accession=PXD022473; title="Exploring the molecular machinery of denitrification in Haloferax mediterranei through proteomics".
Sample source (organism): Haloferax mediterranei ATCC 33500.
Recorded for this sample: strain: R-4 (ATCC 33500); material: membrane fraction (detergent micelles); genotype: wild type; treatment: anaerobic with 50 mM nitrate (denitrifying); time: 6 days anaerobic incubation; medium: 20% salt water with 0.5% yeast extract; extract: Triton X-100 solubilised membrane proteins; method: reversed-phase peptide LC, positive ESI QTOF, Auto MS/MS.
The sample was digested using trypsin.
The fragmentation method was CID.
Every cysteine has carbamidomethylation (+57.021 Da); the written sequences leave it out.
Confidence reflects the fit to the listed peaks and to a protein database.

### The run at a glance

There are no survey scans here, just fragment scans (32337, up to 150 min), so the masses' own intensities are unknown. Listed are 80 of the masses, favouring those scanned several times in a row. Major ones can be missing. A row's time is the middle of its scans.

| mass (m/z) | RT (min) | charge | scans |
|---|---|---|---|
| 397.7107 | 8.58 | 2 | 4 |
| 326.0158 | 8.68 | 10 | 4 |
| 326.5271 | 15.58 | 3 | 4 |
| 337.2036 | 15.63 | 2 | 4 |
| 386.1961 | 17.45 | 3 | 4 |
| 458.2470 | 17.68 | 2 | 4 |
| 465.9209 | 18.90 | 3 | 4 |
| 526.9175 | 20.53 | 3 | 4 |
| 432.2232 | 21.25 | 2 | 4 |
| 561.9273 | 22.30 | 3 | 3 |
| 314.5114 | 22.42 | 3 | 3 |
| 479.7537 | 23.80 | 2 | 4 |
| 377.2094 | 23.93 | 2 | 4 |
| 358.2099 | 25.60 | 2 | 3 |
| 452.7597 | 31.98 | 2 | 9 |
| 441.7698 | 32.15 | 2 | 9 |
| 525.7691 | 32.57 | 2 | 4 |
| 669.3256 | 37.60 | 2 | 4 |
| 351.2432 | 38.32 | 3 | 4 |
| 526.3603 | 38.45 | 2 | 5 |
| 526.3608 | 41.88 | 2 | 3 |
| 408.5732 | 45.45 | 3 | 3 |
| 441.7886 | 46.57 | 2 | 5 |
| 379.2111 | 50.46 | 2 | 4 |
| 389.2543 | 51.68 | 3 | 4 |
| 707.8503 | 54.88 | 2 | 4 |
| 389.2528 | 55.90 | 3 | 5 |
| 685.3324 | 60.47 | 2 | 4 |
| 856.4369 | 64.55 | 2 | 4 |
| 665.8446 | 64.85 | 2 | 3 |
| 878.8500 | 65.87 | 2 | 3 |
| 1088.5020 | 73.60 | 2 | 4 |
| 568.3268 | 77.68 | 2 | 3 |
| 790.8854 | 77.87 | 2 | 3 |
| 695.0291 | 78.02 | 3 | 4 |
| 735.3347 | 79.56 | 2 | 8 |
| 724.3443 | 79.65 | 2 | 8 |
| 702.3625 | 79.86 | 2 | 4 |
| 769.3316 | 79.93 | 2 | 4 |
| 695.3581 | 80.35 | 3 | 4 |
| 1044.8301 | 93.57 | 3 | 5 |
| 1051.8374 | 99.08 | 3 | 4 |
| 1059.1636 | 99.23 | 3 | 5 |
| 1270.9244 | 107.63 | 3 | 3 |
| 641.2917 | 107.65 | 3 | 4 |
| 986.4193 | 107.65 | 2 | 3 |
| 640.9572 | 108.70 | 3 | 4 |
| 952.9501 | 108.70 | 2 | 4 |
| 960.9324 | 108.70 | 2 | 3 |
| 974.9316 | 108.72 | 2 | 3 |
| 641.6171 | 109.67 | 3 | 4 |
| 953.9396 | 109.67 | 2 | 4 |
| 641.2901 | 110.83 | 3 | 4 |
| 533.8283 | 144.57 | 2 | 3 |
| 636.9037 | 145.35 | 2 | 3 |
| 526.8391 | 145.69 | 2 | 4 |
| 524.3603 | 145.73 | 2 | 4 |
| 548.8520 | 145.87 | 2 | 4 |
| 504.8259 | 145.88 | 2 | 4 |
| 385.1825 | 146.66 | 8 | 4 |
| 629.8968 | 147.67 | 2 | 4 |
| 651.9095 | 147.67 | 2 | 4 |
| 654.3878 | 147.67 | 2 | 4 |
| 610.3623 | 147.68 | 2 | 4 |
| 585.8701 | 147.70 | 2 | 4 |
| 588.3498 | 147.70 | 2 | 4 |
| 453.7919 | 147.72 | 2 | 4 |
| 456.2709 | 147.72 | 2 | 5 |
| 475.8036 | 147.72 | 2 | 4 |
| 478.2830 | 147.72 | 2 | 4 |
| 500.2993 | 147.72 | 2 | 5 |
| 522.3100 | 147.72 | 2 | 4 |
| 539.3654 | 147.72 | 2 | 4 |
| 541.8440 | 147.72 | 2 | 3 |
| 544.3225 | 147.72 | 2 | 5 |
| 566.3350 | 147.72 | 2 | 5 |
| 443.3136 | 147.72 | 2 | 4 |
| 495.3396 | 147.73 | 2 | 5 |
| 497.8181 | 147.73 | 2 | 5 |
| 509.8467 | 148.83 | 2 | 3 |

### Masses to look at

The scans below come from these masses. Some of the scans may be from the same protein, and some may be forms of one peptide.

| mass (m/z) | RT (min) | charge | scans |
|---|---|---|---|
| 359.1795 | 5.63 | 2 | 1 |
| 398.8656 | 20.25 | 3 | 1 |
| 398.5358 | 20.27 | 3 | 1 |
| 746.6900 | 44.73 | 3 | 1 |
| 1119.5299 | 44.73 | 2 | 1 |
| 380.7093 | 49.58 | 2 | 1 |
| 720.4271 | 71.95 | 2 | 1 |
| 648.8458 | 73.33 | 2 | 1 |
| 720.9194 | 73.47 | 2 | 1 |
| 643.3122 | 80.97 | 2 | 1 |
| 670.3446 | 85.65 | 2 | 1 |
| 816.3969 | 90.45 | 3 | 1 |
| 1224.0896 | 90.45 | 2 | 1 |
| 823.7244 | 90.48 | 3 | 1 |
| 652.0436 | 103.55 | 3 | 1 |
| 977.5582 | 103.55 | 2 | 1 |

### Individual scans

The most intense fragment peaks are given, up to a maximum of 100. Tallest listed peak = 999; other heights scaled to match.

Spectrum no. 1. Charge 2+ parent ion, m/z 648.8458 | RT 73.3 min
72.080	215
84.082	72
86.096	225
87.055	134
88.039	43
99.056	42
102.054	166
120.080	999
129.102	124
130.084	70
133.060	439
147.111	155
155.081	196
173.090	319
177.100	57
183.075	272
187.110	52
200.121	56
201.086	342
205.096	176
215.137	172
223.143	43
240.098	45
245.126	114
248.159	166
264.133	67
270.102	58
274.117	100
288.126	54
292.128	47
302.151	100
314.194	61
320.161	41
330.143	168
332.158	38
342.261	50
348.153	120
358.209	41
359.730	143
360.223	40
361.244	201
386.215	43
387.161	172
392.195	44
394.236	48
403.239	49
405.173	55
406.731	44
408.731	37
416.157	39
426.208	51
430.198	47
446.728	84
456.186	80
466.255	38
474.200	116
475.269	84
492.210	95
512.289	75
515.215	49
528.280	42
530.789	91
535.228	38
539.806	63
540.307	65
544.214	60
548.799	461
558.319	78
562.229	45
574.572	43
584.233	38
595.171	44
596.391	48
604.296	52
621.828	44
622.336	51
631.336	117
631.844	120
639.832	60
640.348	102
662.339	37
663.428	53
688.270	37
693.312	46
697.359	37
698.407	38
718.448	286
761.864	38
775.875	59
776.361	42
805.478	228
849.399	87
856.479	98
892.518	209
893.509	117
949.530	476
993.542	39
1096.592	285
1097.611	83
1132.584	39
Assigned peaks: Imm-L/I 86.096 | a1 102.054 | Imm-F 120.080 | y1-H2O 129.102 | y1-NH3 130.084 | y1 147.111 | a2 173.090 | FG-CO internal 177.100 | b2-H2O 183.075 | b2 201.086 | FG internal 205.096 | LT internal 215.137 | PF internal 245.126 | y2 248.159 | FGS-H2O internal 274.117 | FGS internal 292.128 | a3 320.161 | b3-H2O 330.143 | SPF internal 332.158 | b3 348.153 | PFI internal 358.209 | y6²⁺ 359.730 | y3 361.244 | b4-H2O 387.161 | y7-H2O²⁺ 394.236 | y7²⁺ 403.239 | b4 405.173 | b5-H2O 474.200 | y9²⁺ 475.269 | b5 492.210 | y10-H2O²⁺ 539.806 | y10-H2O²⁺ iso1 540.307 | y10²⁺ 548.799 | precursor-H2O²⁺ 639.832 | y6 718.448 | y7 805.478 | y8 892.518 | y9 949.530 | y10 1096.592 | b11-H2O 1132.584
ID: EAFGSSPFILTK, probability 0.99
From: NADH dehydrogenase (nuoB, I3R385)

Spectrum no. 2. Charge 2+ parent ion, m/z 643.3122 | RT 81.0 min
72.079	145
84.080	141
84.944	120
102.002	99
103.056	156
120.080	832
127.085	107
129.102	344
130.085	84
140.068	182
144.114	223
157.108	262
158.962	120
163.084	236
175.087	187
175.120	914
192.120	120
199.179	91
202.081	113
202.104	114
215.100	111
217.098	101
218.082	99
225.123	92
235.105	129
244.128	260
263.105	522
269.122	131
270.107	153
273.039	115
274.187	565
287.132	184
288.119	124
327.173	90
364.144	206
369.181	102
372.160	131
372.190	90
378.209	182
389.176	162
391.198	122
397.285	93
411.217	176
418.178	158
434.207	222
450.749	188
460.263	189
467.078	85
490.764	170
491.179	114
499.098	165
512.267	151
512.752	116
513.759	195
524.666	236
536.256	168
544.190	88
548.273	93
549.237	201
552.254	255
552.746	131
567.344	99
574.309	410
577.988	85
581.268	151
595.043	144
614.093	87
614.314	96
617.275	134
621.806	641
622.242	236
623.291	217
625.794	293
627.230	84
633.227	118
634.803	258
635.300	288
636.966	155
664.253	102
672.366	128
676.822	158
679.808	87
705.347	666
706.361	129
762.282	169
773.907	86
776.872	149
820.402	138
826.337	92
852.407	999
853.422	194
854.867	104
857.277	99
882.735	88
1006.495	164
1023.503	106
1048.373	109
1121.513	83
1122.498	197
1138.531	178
Assigned peaks: Imm-V 72.079 | Imm-F 120.080 | y1-H2O 157.108 | y1 175.120 | a2 235.105 | b2 263.105 | y2 274.187 | b3 434.207 | y3 460.263 | y7²⁺ 512.267 | y4 574.309 | b4 581.268 | precursor-NH3²⁺ 634.803 | precursor-NH3²⁺ iso1 635.300 | y5 705.347 | y6 852.407 | y7-NH3 1006.495 | y7 1023.503 | y8-NH3 1121.513 | y8 1138.531
ID: FDK[+43.0058]FMNWVR, probability 0.80 or [+43.0058]-FDKFMNWVR, probability 0.10
From: NADH dehydrogenase (nuoB, I3R385)

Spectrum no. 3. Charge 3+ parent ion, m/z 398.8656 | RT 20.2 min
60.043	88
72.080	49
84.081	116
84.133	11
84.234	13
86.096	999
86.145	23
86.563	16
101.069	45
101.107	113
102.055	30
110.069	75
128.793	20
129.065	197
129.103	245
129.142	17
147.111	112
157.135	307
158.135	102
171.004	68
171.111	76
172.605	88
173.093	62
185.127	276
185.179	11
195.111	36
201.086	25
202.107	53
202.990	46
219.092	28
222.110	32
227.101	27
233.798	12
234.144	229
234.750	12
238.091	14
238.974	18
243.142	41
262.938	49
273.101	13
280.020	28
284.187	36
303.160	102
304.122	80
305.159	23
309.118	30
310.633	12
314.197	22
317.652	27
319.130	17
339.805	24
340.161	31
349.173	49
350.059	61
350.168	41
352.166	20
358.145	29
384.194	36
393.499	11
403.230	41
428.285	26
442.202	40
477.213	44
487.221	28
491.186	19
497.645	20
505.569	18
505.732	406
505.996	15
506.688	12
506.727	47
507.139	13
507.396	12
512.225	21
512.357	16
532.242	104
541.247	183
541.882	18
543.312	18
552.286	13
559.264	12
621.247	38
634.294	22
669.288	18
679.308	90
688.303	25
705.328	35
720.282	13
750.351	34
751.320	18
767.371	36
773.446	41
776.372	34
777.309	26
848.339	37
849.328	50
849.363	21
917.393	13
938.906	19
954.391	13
Assigned peaks: Imm-K-NH3 84.081 | Imm-L/I 86.096 | AG-CO internal 101.069 | Imm-K 101.107 | AG internal 129.065 | y1-H2O 129.103 | y1 147.111 | a2 157.135 | b2 185.127 | y2 234.144 | y3 349.173 | b7²⁺ 350.168 | y6²⁺ 384.194 | y8²⁺ 477.213 | y9²⁺ 505.732 | y10-H2O²⁺ 532.242 | y10²⁺ 541.247 | y6-NH3 750.351 | y6 767.371
ID: IAGADDRFN[+0.9840]SK, probability 0.98
From: NADH dehydrogenase (nuoB, I3R385)

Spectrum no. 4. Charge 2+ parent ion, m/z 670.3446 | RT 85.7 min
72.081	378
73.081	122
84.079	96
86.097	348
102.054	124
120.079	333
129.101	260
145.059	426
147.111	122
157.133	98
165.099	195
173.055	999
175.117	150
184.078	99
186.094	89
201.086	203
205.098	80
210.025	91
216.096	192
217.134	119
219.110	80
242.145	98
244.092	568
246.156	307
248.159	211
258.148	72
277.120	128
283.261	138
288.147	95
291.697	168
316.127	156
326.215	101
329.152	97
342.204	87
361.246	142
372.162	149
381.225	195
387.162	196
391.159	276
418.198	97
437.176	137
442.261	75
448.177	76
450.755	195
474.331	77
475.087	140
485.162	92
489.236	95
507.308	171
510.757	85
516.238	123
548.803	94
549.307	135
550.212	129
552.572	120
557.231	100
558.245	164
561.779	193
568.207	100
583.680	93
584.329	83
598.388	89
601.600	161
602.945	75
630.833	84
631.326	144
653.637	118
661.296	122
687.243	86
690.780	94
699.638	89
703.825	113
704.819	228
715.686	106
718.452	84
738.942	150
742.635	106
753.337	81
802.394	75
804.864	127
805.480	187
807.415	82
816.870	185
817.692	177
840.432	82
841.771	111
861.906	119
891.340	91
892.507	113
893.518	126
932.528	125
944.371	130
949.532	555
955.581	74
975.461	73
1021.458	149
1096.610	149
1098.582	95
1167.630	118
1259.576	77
Relative to scan 1, this peptide measures about 43.00 Da heavier. The peaks in common include that scan's y2, y3, y6, y7, y8, y9, y10 and y10²⁺. Moved by the same mass: that scan's b3 to 391.159, b4 to 448.177.
Assigned peaks: Imm-K-NH3 84.079 | Imm-L/I 86.097 | Imm-E 102.054 | Imm-F 120.079 | y1-H2O 129.101 | a1 145.059 | y1 147.111 | b1 173.055 | a2 216.096 | b2 244.092 | y2 248.159 | y3 361.246 | b3 391.159 | b4 448.177 | y4 474.331 | y10²⁺ 548.803 | y11²⁺ 584.329 | y6 718.452 | y7 805.480 | y8 892.507 | y8 iso1 893.518 | y9 949.532 | y10 1096.610 | y11 1167.630
ID: [+43.0058]-EAFGSSPFILTK, probability 0.90
From: NADH dehydrogenase (nuoB, I3R385)

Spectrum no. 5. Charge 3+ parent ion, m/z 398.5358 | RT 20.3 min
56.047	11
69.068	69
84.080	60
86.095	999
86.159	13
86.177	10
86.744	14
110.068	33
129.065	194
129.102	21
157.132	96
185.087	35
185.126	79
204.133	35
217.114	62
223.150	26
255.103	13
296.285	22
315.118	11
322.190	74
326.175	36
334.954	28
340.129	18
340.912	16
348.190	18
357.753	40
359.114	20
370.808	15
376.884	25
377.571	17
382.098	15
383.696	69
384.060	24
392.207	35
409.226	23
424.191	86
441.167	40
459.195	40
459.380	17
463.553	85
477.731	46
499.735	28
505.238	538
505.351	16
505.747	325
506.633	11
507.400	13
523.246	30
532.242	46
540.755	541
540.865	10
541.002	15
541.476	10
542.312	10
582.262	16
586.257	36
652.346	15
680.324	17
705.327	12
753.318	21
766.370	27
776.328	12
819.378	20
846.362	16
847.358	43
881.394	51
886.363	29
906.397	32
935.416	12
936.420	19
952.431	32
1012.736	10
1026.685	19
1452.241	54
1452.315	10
Relative to scan 3, this peptide measures about 0.99 Da lighter. Shared peaks include scan 3's b2. Shifted by that mass, divided by the ion's charge: that scan's y3 to 348.190, y6 to 766.370, y6²⁺ to 383.696, y9²⁺ to 505.238, y10²⁺ to 540.755.
Assigned peaks: Imm-K-NH3 84.080 | Imm-L/I 86.095 | AG internal 129.065 | y1-H2O 129.102 | a2 157.132 | b2 185.126 | y2-NH3 217.114 | y5²⁺ 326.175 | y3 348.190 | y6²⁺ 383.696 | y9²⁺ 505.238 | y10-NH3²⁺ 532.242 | y10²⁺ 540.755 | y6 766.370 | y7 881.394 | y8-NH3 935.416 | y8 952.431
ID: IAGADDRFNSK, probability 0.99
From: NADH dehydrogenase (nuoB, I3R385)

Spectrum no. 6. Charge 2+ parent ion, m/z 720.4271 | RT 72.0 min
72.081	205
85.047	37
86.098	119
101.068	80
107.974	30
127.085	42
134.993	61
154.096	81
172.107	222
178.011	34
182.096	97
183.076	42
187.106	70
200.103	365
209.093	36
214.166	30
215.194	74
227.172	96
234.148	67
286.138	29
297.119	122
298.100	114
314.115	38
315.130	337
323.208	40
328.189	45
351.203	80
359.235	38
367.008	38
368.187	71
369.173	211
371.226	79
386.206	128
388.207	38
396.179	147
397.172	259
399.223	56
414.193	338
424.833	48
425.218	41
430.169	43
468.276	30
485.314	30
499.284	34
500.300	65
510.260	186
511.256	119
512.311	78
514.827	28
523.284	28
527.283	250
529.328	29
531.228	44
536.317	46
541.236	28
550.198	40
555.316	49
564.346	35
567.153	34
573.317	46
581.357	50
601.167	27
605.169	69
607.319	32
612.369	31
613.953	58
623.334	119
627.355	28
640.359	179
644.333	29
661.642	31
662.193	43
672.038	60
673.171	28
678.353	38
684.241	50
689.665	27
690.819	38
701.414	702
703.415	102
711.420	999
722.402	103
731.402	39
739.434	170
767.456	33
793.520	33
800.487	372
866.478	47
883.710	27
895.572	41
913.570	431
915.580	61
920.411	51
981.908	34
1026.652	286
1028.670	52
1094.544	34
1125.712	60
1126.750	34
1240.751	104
Assigned peaks: Imm-V 72.081 | Imm-L/I 86.098 | a2 172.107 | b2-H2O 182.096 | b2-NH3 183.076 | VS internal 187.106 | b2 200.103 | y2 234.148 | ADV internal 286.138 | b3-H2O 297.119 | b3-NH3 298.100 | b3 315.130 | DVI internal 328.189 | GTIV internal 371.226 | a4 386.206 | b4-NH3 397.172 | ADVI internal 399.223 | b4 414.193 | a5 499.284 | b5-NH3 510.260 | b5 527.283 | y5-H2O 529.328 | PGTIVS internal 555.316 | y12-NH3²⁺ 612.369 | b6-NH3 623.334 | b6 640.359 | y7 701.414 | precursor-H2O²⁺ 711.420 | b7-NH3 722.402 | b7 739.434 | y8 800.487 | y9-H2O 895.572 | y9 913.570 | y10 1026.652 | y11 1125.712 | y12 1240.751
ID: QADVIIVPGTIVSK, probability 0.99
From: NADH dehydrogenase (nuoB, I3R385)

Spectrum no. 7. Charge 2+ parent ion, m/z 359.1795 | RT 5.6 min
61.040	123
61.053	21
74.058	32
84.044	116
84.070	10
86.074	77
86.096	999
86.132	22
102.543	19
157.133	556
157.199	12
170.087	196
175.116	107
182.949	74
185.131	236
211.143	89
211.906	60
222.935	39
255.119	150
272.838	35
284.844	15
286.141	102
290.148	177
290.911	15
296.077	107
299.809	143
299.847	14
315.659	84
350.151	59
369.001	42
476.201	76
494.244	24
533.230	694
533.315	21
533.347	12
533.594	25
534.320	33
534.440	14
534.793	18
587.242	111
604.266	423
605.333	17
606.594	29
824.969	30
Assigned peaks: Imm-L/I 86.096 | a2 157.133 | y1 175.116 | b2 185.131 | y2 290.148 | y4 476.201 | y5 533.230 | y6-NH3 587.242 | y6 604.266
ID: IAGADDR, probability 0.98
From: NADH dehydrogenase (nuoB, I3R385)

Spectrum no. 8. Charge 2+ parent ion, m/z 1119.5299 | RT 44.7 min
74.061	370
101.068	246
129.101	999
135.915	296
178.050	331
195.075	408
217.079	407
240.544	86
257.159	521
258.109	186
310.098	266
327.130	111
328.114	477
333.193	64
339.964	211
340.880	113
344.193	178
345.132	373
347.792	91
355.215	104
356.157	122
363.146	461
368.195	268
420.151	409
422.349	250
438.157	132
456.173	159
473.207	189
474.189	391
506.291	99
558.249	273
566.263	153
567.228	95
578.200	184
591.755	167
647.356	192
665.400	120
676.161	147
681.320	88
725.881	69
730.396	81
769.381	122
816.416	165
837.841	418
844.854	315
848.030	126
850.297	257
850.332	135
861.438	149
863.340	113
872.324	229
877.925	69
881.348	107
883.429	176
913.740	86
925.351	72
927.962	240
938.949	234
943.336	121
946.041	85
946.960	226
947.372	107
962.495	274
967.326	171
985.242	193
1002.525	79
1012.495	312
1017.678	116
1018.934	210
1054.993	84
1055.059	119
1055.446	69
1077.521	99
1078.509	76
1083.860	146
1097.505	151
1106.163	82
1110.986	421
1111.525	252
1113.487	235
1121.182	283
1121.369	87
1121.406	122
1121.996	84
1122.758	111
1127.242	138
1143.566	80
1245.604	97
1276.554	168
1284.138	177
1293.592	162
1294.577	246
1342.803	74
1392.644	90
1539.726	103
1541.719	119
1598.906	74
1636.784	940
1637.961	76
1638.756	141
Assigned peaks: Imm-T 74.061 | b2 217.079 | b3-H2O 328.114 | b4-H2O 456.173 | b4 474.189 | b6-H2O 681.320 | y7 861.438 | y16²⁺ 946.960 | y8 962.495 | y18²⁺ 1054.993 | y9 1077.521 | b11 1276.554 | y11 1293.592 | y12 1392.644 | y13 1539.726 | y14 1636.784
ID: [+42.0106]-SSEQKPFVTDDTQVQTETR, probability 0.99
From: NADH dehydrogenase (nuoB, I3R385)

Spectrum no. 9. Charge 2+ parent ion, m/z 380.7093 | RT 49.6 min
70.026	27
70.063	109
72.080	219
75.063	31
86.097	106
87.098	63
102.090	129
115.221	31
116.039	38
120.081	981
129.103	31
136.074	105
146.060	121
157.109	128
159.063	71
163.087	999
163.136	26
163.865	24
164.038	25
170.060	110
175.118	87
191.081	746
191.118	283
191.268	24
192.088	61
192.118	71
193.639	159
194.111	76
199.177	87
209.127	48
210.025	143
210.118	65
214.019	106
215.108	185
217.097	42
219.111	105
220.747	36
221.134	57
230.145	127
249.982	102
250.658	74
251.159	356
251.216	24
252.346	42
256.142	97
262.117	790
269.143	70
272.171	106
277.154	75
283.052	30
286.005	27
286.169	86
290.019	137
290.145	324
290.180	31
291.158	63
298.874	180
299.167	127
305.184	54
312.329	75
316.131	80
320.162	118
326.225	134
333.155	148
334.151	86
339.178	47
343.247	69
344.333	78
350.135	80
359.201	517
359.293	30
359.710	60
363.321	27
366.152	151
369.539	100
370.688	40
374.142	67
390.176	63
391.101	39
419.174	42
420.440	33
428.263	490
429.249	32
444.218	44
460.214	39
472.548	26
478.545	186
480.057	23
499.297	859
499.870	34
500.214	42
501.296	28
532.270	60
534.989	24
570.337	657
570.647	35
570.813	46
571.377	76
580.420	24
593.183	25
Assigned peaks: Imm-P 70.063 | Imm-V 72.080 | Imm-F 120.081 | y1-H2O 157.109 | a1 163.087 | y1 175.118 | b1 191.081 | b2 262.117 | y2 272.171 | y6-NH3²⁺ 277.154 | b3 333.155 | b4 390.176 | y4 428.263 | y5 499.297 | y6 570.337
ID: [+43.0058]-FAAGVPR, probability 0.90
From: NADH dehydrogenase (nuoB, I3R385)

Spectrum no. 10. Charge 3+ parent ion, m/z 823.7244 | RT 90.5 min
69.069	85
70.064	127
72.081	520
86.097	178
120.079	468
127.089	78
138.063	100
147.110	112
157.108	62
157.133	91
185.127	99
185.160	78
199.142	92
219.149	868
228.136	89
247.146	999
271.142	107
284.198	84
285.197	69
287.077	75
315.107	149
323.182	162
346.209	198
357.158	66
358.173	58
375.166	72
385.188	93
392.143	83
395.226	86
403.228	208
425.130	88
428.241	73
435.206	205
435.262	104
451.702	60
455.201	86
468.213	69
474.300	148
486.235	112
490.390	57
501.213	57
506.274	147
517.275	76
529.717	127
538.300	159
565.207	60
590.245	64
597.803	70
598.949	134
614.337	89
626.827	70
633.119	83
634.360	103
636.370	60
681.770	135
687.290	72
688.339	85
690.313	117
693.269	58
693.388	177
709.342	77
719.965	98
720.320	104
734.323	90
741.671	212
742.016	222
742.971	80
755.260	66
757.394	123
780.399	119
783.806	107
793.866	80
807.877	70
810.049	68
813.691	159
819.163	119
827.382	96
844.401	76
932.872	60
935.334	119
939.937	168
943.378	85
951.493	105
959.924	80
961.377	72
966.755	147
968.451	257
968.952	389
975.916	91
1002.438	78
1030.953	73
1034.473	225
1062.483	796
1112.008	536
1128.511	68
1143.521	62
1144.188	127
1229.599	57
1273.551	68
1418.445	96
Assigned peaks: Imm-P 70.064 | Imm-V 72.081 | Imm-L/I 86.097 | Imm-F 120.079 | y1 147.110 | VV internal 199.142 | a2 219.149 | b2 247.146 | b3 346.209 | CTI-H2O internal 357.158 | CTI internal 375.166 | b4 403.228 | y5 636.370 | y6 693.388 | y13²⁺ 709.342 | y21³⁺ 741.671 | y15-NH3²⁺ 807.877 | y7-NH3 827.382 | y7 844.401 | y17²⁺ 939.937 | y18-NH3²⁺ 959.924 | y18²⁺ 968.451 | y18²⁺ iso1 968.952 | b10-H2O 1034.473 | y20²⁺ 1062.483 | y21²⁺ 1112.008
ID: FVVGMGSCTISGGPFQEGYNVIK, carrying a sodium ion in place of a proton (+21.982 Da) at an undetermined site, probability 0.40 or something unlisted, probability 0.60
From: NADH dehydrogenase (nuoB, I3R385), if the peptide is right

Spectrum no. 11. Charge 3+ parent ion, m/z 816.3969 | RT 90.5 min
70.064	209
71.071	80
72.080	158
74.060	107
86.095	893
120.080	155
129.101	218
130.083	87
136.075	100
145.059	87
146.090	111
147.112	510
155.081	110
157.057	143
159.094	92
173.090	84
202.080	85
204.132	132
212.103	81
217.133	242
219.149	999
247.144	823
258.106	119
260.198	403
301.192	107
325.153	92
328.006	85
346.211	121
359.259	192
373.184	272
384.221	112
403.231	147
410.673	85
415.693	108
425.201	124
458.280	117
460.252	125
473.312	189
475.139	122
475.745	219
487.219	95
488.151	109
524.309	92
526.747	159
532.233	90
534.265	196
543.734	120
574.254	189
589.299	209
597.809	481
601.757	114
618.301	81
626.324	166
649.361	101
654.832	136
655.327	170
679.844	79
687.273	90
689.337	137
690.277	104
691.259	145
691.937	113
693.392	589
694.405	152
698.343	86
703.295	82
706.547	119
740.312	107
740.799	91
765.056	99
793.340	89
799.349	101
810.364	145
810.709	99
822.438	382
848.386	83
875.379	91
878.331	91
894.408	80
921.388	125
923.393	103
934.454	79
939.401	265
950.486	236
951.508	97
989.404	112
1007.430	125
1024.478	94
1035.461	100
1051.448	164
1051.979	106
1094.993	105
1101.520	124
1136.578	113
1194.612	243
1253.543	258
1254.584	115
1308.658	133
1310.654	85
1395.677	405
Assigned peaks: Imm-P 70.064 | Imm-V 72.080 | y1²⁺ 74.060 | Imm-L/I 86.095 | Imm-F 120.080 | y1-H2O 129.101 | Imm-Y 136.075 | GS internal 145.059 | y1 147.112 | GP internal 155.081 | SGG internal 202.080 | GGP internal 212.103 | a2 219.149 | b2 247.144 | QE internal 258.106 | y2 260.198 | b3 346.211 | y3 359.259 | PFQ internal 373.184 | b4 403.231 | y4 473.312 | y8²⁺ 475.745 | b5 534.265 | y10-NH3²⁺ 589.299 | y10²⁺ 597.809 | y11²⁺ 626.324 | y12²⁺ 654.832 | y12²⁺ iso1 655.327 | y13-H2O²⁺ 689.337 | y6 693.392 | y13²⁺ 698.343 | precursor-NH3³⁺ 810.709 | y7 822.438 | b9-H2O 921.388 | b9 939.401 | y8 950.486 | y10 1194.612 | b13 1253.543 | y12 1308.658 | y13 1395.677
ID: FVVGMGSCTISGGPFQEGYNVIK, probability 0.99
From: NADH dehydrogenase (nuoB, I3R385)

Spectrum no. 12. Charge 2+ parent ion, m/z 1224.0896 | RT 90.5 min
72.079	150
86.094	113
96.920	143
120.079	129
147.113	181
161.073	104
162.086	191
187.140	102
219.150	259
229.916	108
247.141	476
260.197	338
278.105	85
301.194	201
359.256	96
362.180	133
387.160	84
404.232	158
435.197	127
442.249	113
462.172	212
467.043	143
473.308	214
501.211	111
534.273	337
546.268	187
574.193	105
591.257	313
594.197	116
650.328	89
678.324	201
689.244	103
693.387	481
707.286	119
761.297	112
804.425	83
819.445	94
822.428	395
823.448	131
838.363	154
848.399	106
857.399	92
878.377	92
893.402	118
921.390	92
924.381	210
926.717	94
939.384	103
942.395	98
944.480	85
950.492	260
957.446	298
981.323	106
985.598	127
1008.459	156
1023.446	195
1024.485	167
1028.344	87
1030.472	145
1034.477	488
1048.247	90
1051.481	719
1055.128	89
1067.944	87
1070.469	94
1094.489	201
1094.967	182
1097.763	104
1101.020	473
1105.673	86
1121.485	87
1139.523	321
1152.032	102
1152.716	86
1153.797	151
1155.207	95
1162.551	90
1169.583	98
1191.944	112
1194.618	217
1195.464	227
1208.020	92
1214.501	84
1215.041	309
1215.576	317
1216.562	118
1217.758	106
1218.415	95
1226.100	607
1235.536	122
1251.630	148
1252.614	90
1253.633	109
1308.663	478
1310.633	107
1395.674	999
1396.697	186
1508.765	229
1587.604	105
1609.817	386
Same neutral mass as scan 11, in a different charge state and at about the same time. Shared peaks include that scan's y2, y4, y6, y7, y8, y10, y12 and y13.
Assigned peaks: Imm-V 72.079 | Imm-L/I 86.094 | Imm-F 120.079 | y1 147.113 | a2 219.150 | b2 247.141 | y2 260.197 | y4 473.308 | b5 534.273 | a7 650.328 | b7 678.324 | y6 693.387 | y7-H2O 804.425 | y7 822.428 | b8 838.363 | b9-H2O 921.390 | y8 950.492 | y18²⁺ 957.446 | b10-H2O 1034.477 | y20²⁺ 1051.481 | y21²⁺ 1101.020 | b11 1139.523 | y10 1194.618 | precursor-NH3²⁺ 1215.576 | b13-H2O 1235.536 | y11 1251.630 | y12 1308.663 | y13 1395.674 | y14 1508.765 | y15 1609.817
ID: FVVGMGSCTISGGPFQEGYNVIK, probability 0.99
From: NADH dehydrogenase (nuoB, I3R385)

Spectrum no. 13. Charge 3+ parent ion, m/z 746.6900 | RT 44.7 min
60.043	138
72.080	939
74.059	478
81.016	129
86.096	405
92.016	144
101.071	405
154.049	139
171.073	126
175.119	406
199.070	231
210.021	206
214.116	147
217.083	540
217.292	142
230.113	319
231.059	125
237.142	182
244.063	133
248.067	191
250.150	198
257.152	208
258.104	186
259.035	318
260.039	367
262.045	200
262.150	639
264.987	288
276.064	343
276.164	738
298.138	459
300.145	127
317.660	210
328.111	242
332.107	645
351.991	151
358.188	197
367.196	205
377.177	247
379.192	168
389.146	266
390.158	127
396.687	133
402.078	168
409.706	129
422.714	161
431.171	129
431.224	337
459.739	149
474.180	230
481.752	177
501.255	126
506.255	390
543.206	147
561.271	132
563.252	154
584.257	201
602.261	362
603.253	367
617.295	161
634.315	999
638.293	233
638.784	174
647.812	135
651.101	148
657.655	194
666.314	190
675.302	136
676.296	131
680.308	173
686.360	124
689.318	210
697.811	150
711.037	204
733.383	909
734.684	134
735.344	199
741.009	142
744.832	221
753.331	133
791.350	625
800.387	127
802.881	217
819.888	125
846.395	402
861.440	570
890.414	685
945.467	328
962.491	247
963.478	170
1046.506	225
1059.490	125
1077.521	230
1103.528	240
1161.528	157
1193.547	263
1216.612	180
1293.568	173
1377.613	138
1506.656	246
Same neutral mass as scan 8, in a different charge state and at about the same time. Recurring here: that scan's b2, b4, y7, y8, y9 and y11.
Assigned peaks: Imm-V 72.080 | Imm-T 74.059 | Imm-Q 101.071 | y1 175.119 | b2-H2O 199.070 | b2 217.083 | TQ internal 230.113 | DD internal 231.059 | y2 276.164 | y5²⁺ 317.660 | b3-H2O 328.111 | TDD internal 332.107 | y6-H2O²⁺ 358.188 | y6²⁺ 367.196 | y7-NH3²⁺ 422.714 | y7²⁺ 431.224 | b4 474.180 | y8²⁺ 481.752 | y4 506.255 | b5-H2O 584.257 | y5-NH3 617.295 | y5 634.315 | y11-H2O²⁺ 638.293 | b11²⁺ 638.784 | b12-H2O²⁺ 680.308 | b12²⁺ 689.318 | y6 733.383 | precursor-NH3³⁺ 741.009 | b13-NH3²⁺ 744.832 | b13²⁺ 753.331 | b14²⁺ 802.881 | b7 846.395 | y7 861.440 | b8 945.467 | y8 962.491 | b9 1046.506 | y9-H2O 1059.490 | y9 1077.521 | b10 1161.528 | y11 1293.568 | b12 1377.613
ID: [+42.0106]-SSEQKPFVTDDTQVQTETR, probability 0.99
From: NADH dehydrogenase (nuoB, I3R385)

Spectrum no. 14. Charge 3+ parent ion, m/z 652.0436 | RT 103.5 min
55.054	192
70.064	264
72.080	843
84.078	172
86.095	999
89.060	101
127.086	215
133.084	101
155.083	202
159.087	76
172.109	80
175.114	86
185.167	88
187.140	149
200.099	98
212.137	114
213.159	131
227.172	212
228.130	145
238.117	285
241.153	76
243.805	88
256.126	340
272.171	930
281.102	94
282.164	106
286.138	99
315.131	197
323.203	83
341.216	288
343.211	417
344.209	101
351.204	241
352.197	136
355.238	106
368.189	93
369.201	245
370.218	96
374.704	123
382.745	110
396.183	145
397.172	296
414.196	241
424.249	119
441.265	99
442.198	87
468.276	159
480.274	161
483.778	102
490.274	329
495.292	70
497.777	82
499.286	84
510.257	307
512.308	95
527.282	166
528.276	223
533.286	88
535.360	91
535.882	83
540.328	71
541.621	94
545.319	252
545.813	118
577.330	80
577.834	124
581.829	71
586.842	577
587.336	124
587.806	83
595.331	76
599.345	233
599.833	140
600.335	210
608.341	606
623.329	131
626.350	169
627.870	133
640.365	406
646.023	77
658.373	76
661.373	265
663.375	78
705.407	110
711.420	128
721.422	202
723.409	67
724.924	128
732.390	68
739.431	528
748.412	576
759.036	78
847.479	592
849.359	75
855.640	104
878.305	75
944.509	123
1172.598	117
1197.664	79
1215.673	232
Relative to scan 6, this peptide measures about 514.27 Da heavier. Shared peaks include scan 6's b2, b3, b4, b5, b6 and b7. Shifted by that mass: that scan's y2 to 748.412 (y6 here), y7 to 1215.673 (y11 here).
Assigned peaks: Imm-P 70.064 | Imm-V 72.080 | Imm-L/I 86.095 | PG-CO internal 127.086 | PG internal 155.083 | y3²⁺ 172.109 | b2 200.099 | VI internal 213.159 | y2 272.171 | ADV internal 286.138 | b3 315.131 | y3 343.211 | y6²⁺ 374.704 | b4-H2O 396.183 | b4-NH3 397.172 | b4 414.196 | y7²⁺ 424.249 | y4 490.274 | a5 499.286 | b5-NH3 510.257 | b5 527.282 | y11-H2O²⁺ 599.345 | y11-NH3²⁺ 599.833 | y11²⁺ 608.341 | b6-NH3 623.329 | b6 640.365 | y5 661.373 | y13-H2O²⁺ 705.407 | b7-H2O 721.422 | b7 739.431 | y6 748.412 | y7 847.479 | y11-H2O 1197.664 | y11 1215.673
ID: QADVIIVPGTIVSK[+43.0058]FAPR, probability 0.90
From: NADH dehydrogenase (nuoB, I3R385)

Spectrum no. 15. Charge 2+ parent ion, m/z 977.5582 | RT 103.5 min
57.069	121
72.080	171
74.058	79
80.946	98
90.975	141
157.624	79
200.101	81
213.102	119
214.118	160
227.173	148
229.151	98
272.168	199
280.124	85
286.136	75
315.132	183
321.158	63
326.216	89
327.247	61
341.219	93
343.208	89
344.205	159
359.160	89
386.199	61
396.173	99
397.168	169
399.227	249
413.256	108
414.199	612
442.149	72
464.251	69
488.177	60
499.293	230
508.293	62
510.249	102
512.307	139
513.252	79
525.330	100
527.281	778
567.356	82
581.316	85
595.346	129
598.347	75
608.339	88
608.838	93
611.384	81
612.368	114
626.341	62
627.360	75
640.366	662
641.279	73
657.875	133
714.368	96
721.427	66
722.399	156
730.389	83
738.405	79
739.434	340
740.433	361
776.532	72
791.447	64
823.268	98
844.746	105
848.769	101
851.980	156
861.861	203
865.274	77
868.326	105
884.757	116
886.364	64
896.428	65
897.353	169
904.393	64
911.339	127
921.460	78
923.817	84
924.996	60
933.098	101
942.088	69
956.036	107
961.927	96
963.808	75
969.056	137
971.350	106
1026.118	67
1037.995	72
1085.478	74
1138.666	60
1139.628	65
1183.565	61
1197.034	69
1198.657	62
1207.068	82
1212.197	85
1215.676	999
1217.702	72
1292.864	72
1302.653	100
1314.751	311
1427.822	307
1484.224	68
Assigned peaks: Imm-V 72.080 | b2 200.101 | II internal 227.173 | y2 272.168 | ADV internal 286.136 | b3 315.132 | y3 343.208 | b4-NH3 397.168 | b4 414.199 | b5-NH3 510.249 | b5 527.281 | y11²⁺ 608.339 | y11²⁺ iso1 608.838 | a6 612.368 | b6 640.366 | y12²⁺ 657.875 | b7-H2O 721.427 | b7-NH3 722.399 | y6-H2O 730.389 | b7 739.434 | precursor-NH3²⁺ 969.056 | y11-NH3 1198.657 | y11 1215.676 | y12 1314.751 | y13 1427.822
ID: QADVIIVPGTIVSK[+43.0058]FAPR, probability 0.35 or something unlisted, probability 0.65
From: NADH dehydrogenase (nuoB, I3R385), if the peptide is right

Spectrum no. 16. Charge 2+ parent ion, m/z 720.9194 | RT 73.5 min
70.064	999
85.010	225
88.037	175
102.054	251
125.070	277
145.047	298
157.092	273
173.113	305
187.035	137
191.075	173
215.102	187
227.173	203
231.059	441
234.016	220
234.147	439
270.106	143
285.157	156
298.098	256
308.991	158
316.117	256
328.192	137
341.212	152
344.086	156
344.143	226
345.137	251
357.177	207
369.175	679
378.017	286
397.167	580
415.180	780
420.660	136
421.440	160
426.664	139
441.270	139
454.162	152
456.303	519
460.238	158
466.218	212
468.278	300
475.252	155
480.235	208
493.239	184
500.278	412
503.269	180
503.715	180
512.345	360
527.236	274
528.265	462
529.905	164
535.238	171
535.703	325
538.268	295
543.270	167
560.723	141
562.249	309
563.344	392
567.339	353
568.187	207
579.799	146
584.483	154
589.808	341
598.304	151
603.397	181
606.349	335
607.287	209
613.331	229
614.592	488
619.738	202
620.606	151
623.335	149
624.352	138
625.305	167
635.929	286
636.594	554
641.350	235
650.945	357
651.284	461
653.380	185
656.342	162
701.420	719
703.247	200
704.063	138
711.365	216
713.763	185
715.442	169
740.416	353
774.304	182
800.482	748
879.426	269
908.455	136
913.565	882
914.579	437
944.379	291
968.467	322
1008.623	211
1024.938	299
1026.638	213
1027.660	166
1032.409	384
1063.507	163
Relative to scan 6, this peptide measures about 0.98 Da heavier. Shared peaks include scan 6's y2, y7, y8, y9 and y10. Shifted by that mass: that scan's b3 to 316.117, b4 to 415.180, b5 to 528.265, b6 to 641.350, b7 to 740.416.
Assigned peaks: Imm-P 70.064 | a1 102.054 | y2 234.147 | b3-H2O 298.098 | b3 316.117 | b4-H2O 397.167 | b4 415.180 | DVII internal 441.270 | PGTIV internal 468.278 | b5 528.265 | b6-H2O 623.335 | b6 641.350 | y7 701.420 | b7 740.416 | y8 800.482 | y9 913.565 | y10 1026.638
ID: Q[+0.9840]ADVIIVPGTIVSK, probability 0.70 or something unlisted, probability 0.30
From: NADH dehydrogenase (nuoB, I3R385), if the peptide is right

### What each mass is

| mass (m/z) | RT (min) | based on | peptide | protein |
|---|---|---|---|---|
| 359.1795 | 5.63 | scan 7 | IAGADDR | nuoB |
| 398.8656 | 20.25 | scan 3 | IAGADDRFN[+0.9840]SK | nuoB |
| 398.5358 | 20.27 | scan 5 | IAGADDRFNSK | nuoB |
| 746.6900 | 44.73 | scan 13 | [+42.0106]-SSEQKPFVTDDTQVQTETR | nuoB |
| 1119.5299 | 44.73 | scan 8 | [+42.0106]-SSEQKPFVTDDTQVQTETR | nuoB |
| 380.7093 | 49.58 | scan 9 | [+43.0058]-FAAGVPR | nuoB |
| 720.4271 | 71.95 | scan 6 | QADVIIVPGTIVSK | nuoB |
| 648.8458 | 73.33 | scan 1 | EAFGSSPFILTK | nuoB |
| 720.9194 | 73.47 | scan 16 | Q[+0.9840]ADVIIVPGTIVSK (uncertain) | nuoB, if the peptide is right |
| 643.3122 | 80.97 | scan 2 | FDK[+43.0058]FMNWVR (site uncertain) | nuoB |
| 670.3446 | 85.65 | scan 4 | [+43.0058]-EAFGSSPFILTK | nuoB |
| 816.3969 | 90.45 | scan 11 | FVVGMGSCTISGGPFQEGYNVIK | nuoB |
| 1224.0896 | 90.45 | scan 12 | FVVGMGSCTISGGPFQEGYNVIK | nuoB |
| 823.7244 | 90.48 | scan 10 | FVVGMGSCTISGGPFQEGYNVIK plus a sodium ion in place of a proton (+21.982 Da), site not determined (only a guess) | nuoB, if the peptide is right |
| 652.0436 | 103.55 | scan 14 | QADVIIVPGTIVSK[+43.0058]FAPR | nuoB |
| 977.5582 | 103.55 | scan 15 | QADVIIVPGTIVSK[+43.0058]FAPR (only a guess) | nuoB, if the peptide is right |

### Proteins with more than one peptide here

- Scans 1, 2, 3, 4, 5, 6, 7, 8, 9, 11, 12, 13 and 14: 9 peptides of NADH dehydrogenase (nuoB, I3R385). These scans cover residues 2-20, 24-34, 37-57, 88-94, 99-116 and 129-151 of its 233 residues. Scans 10, 15 and 16 may belong here too.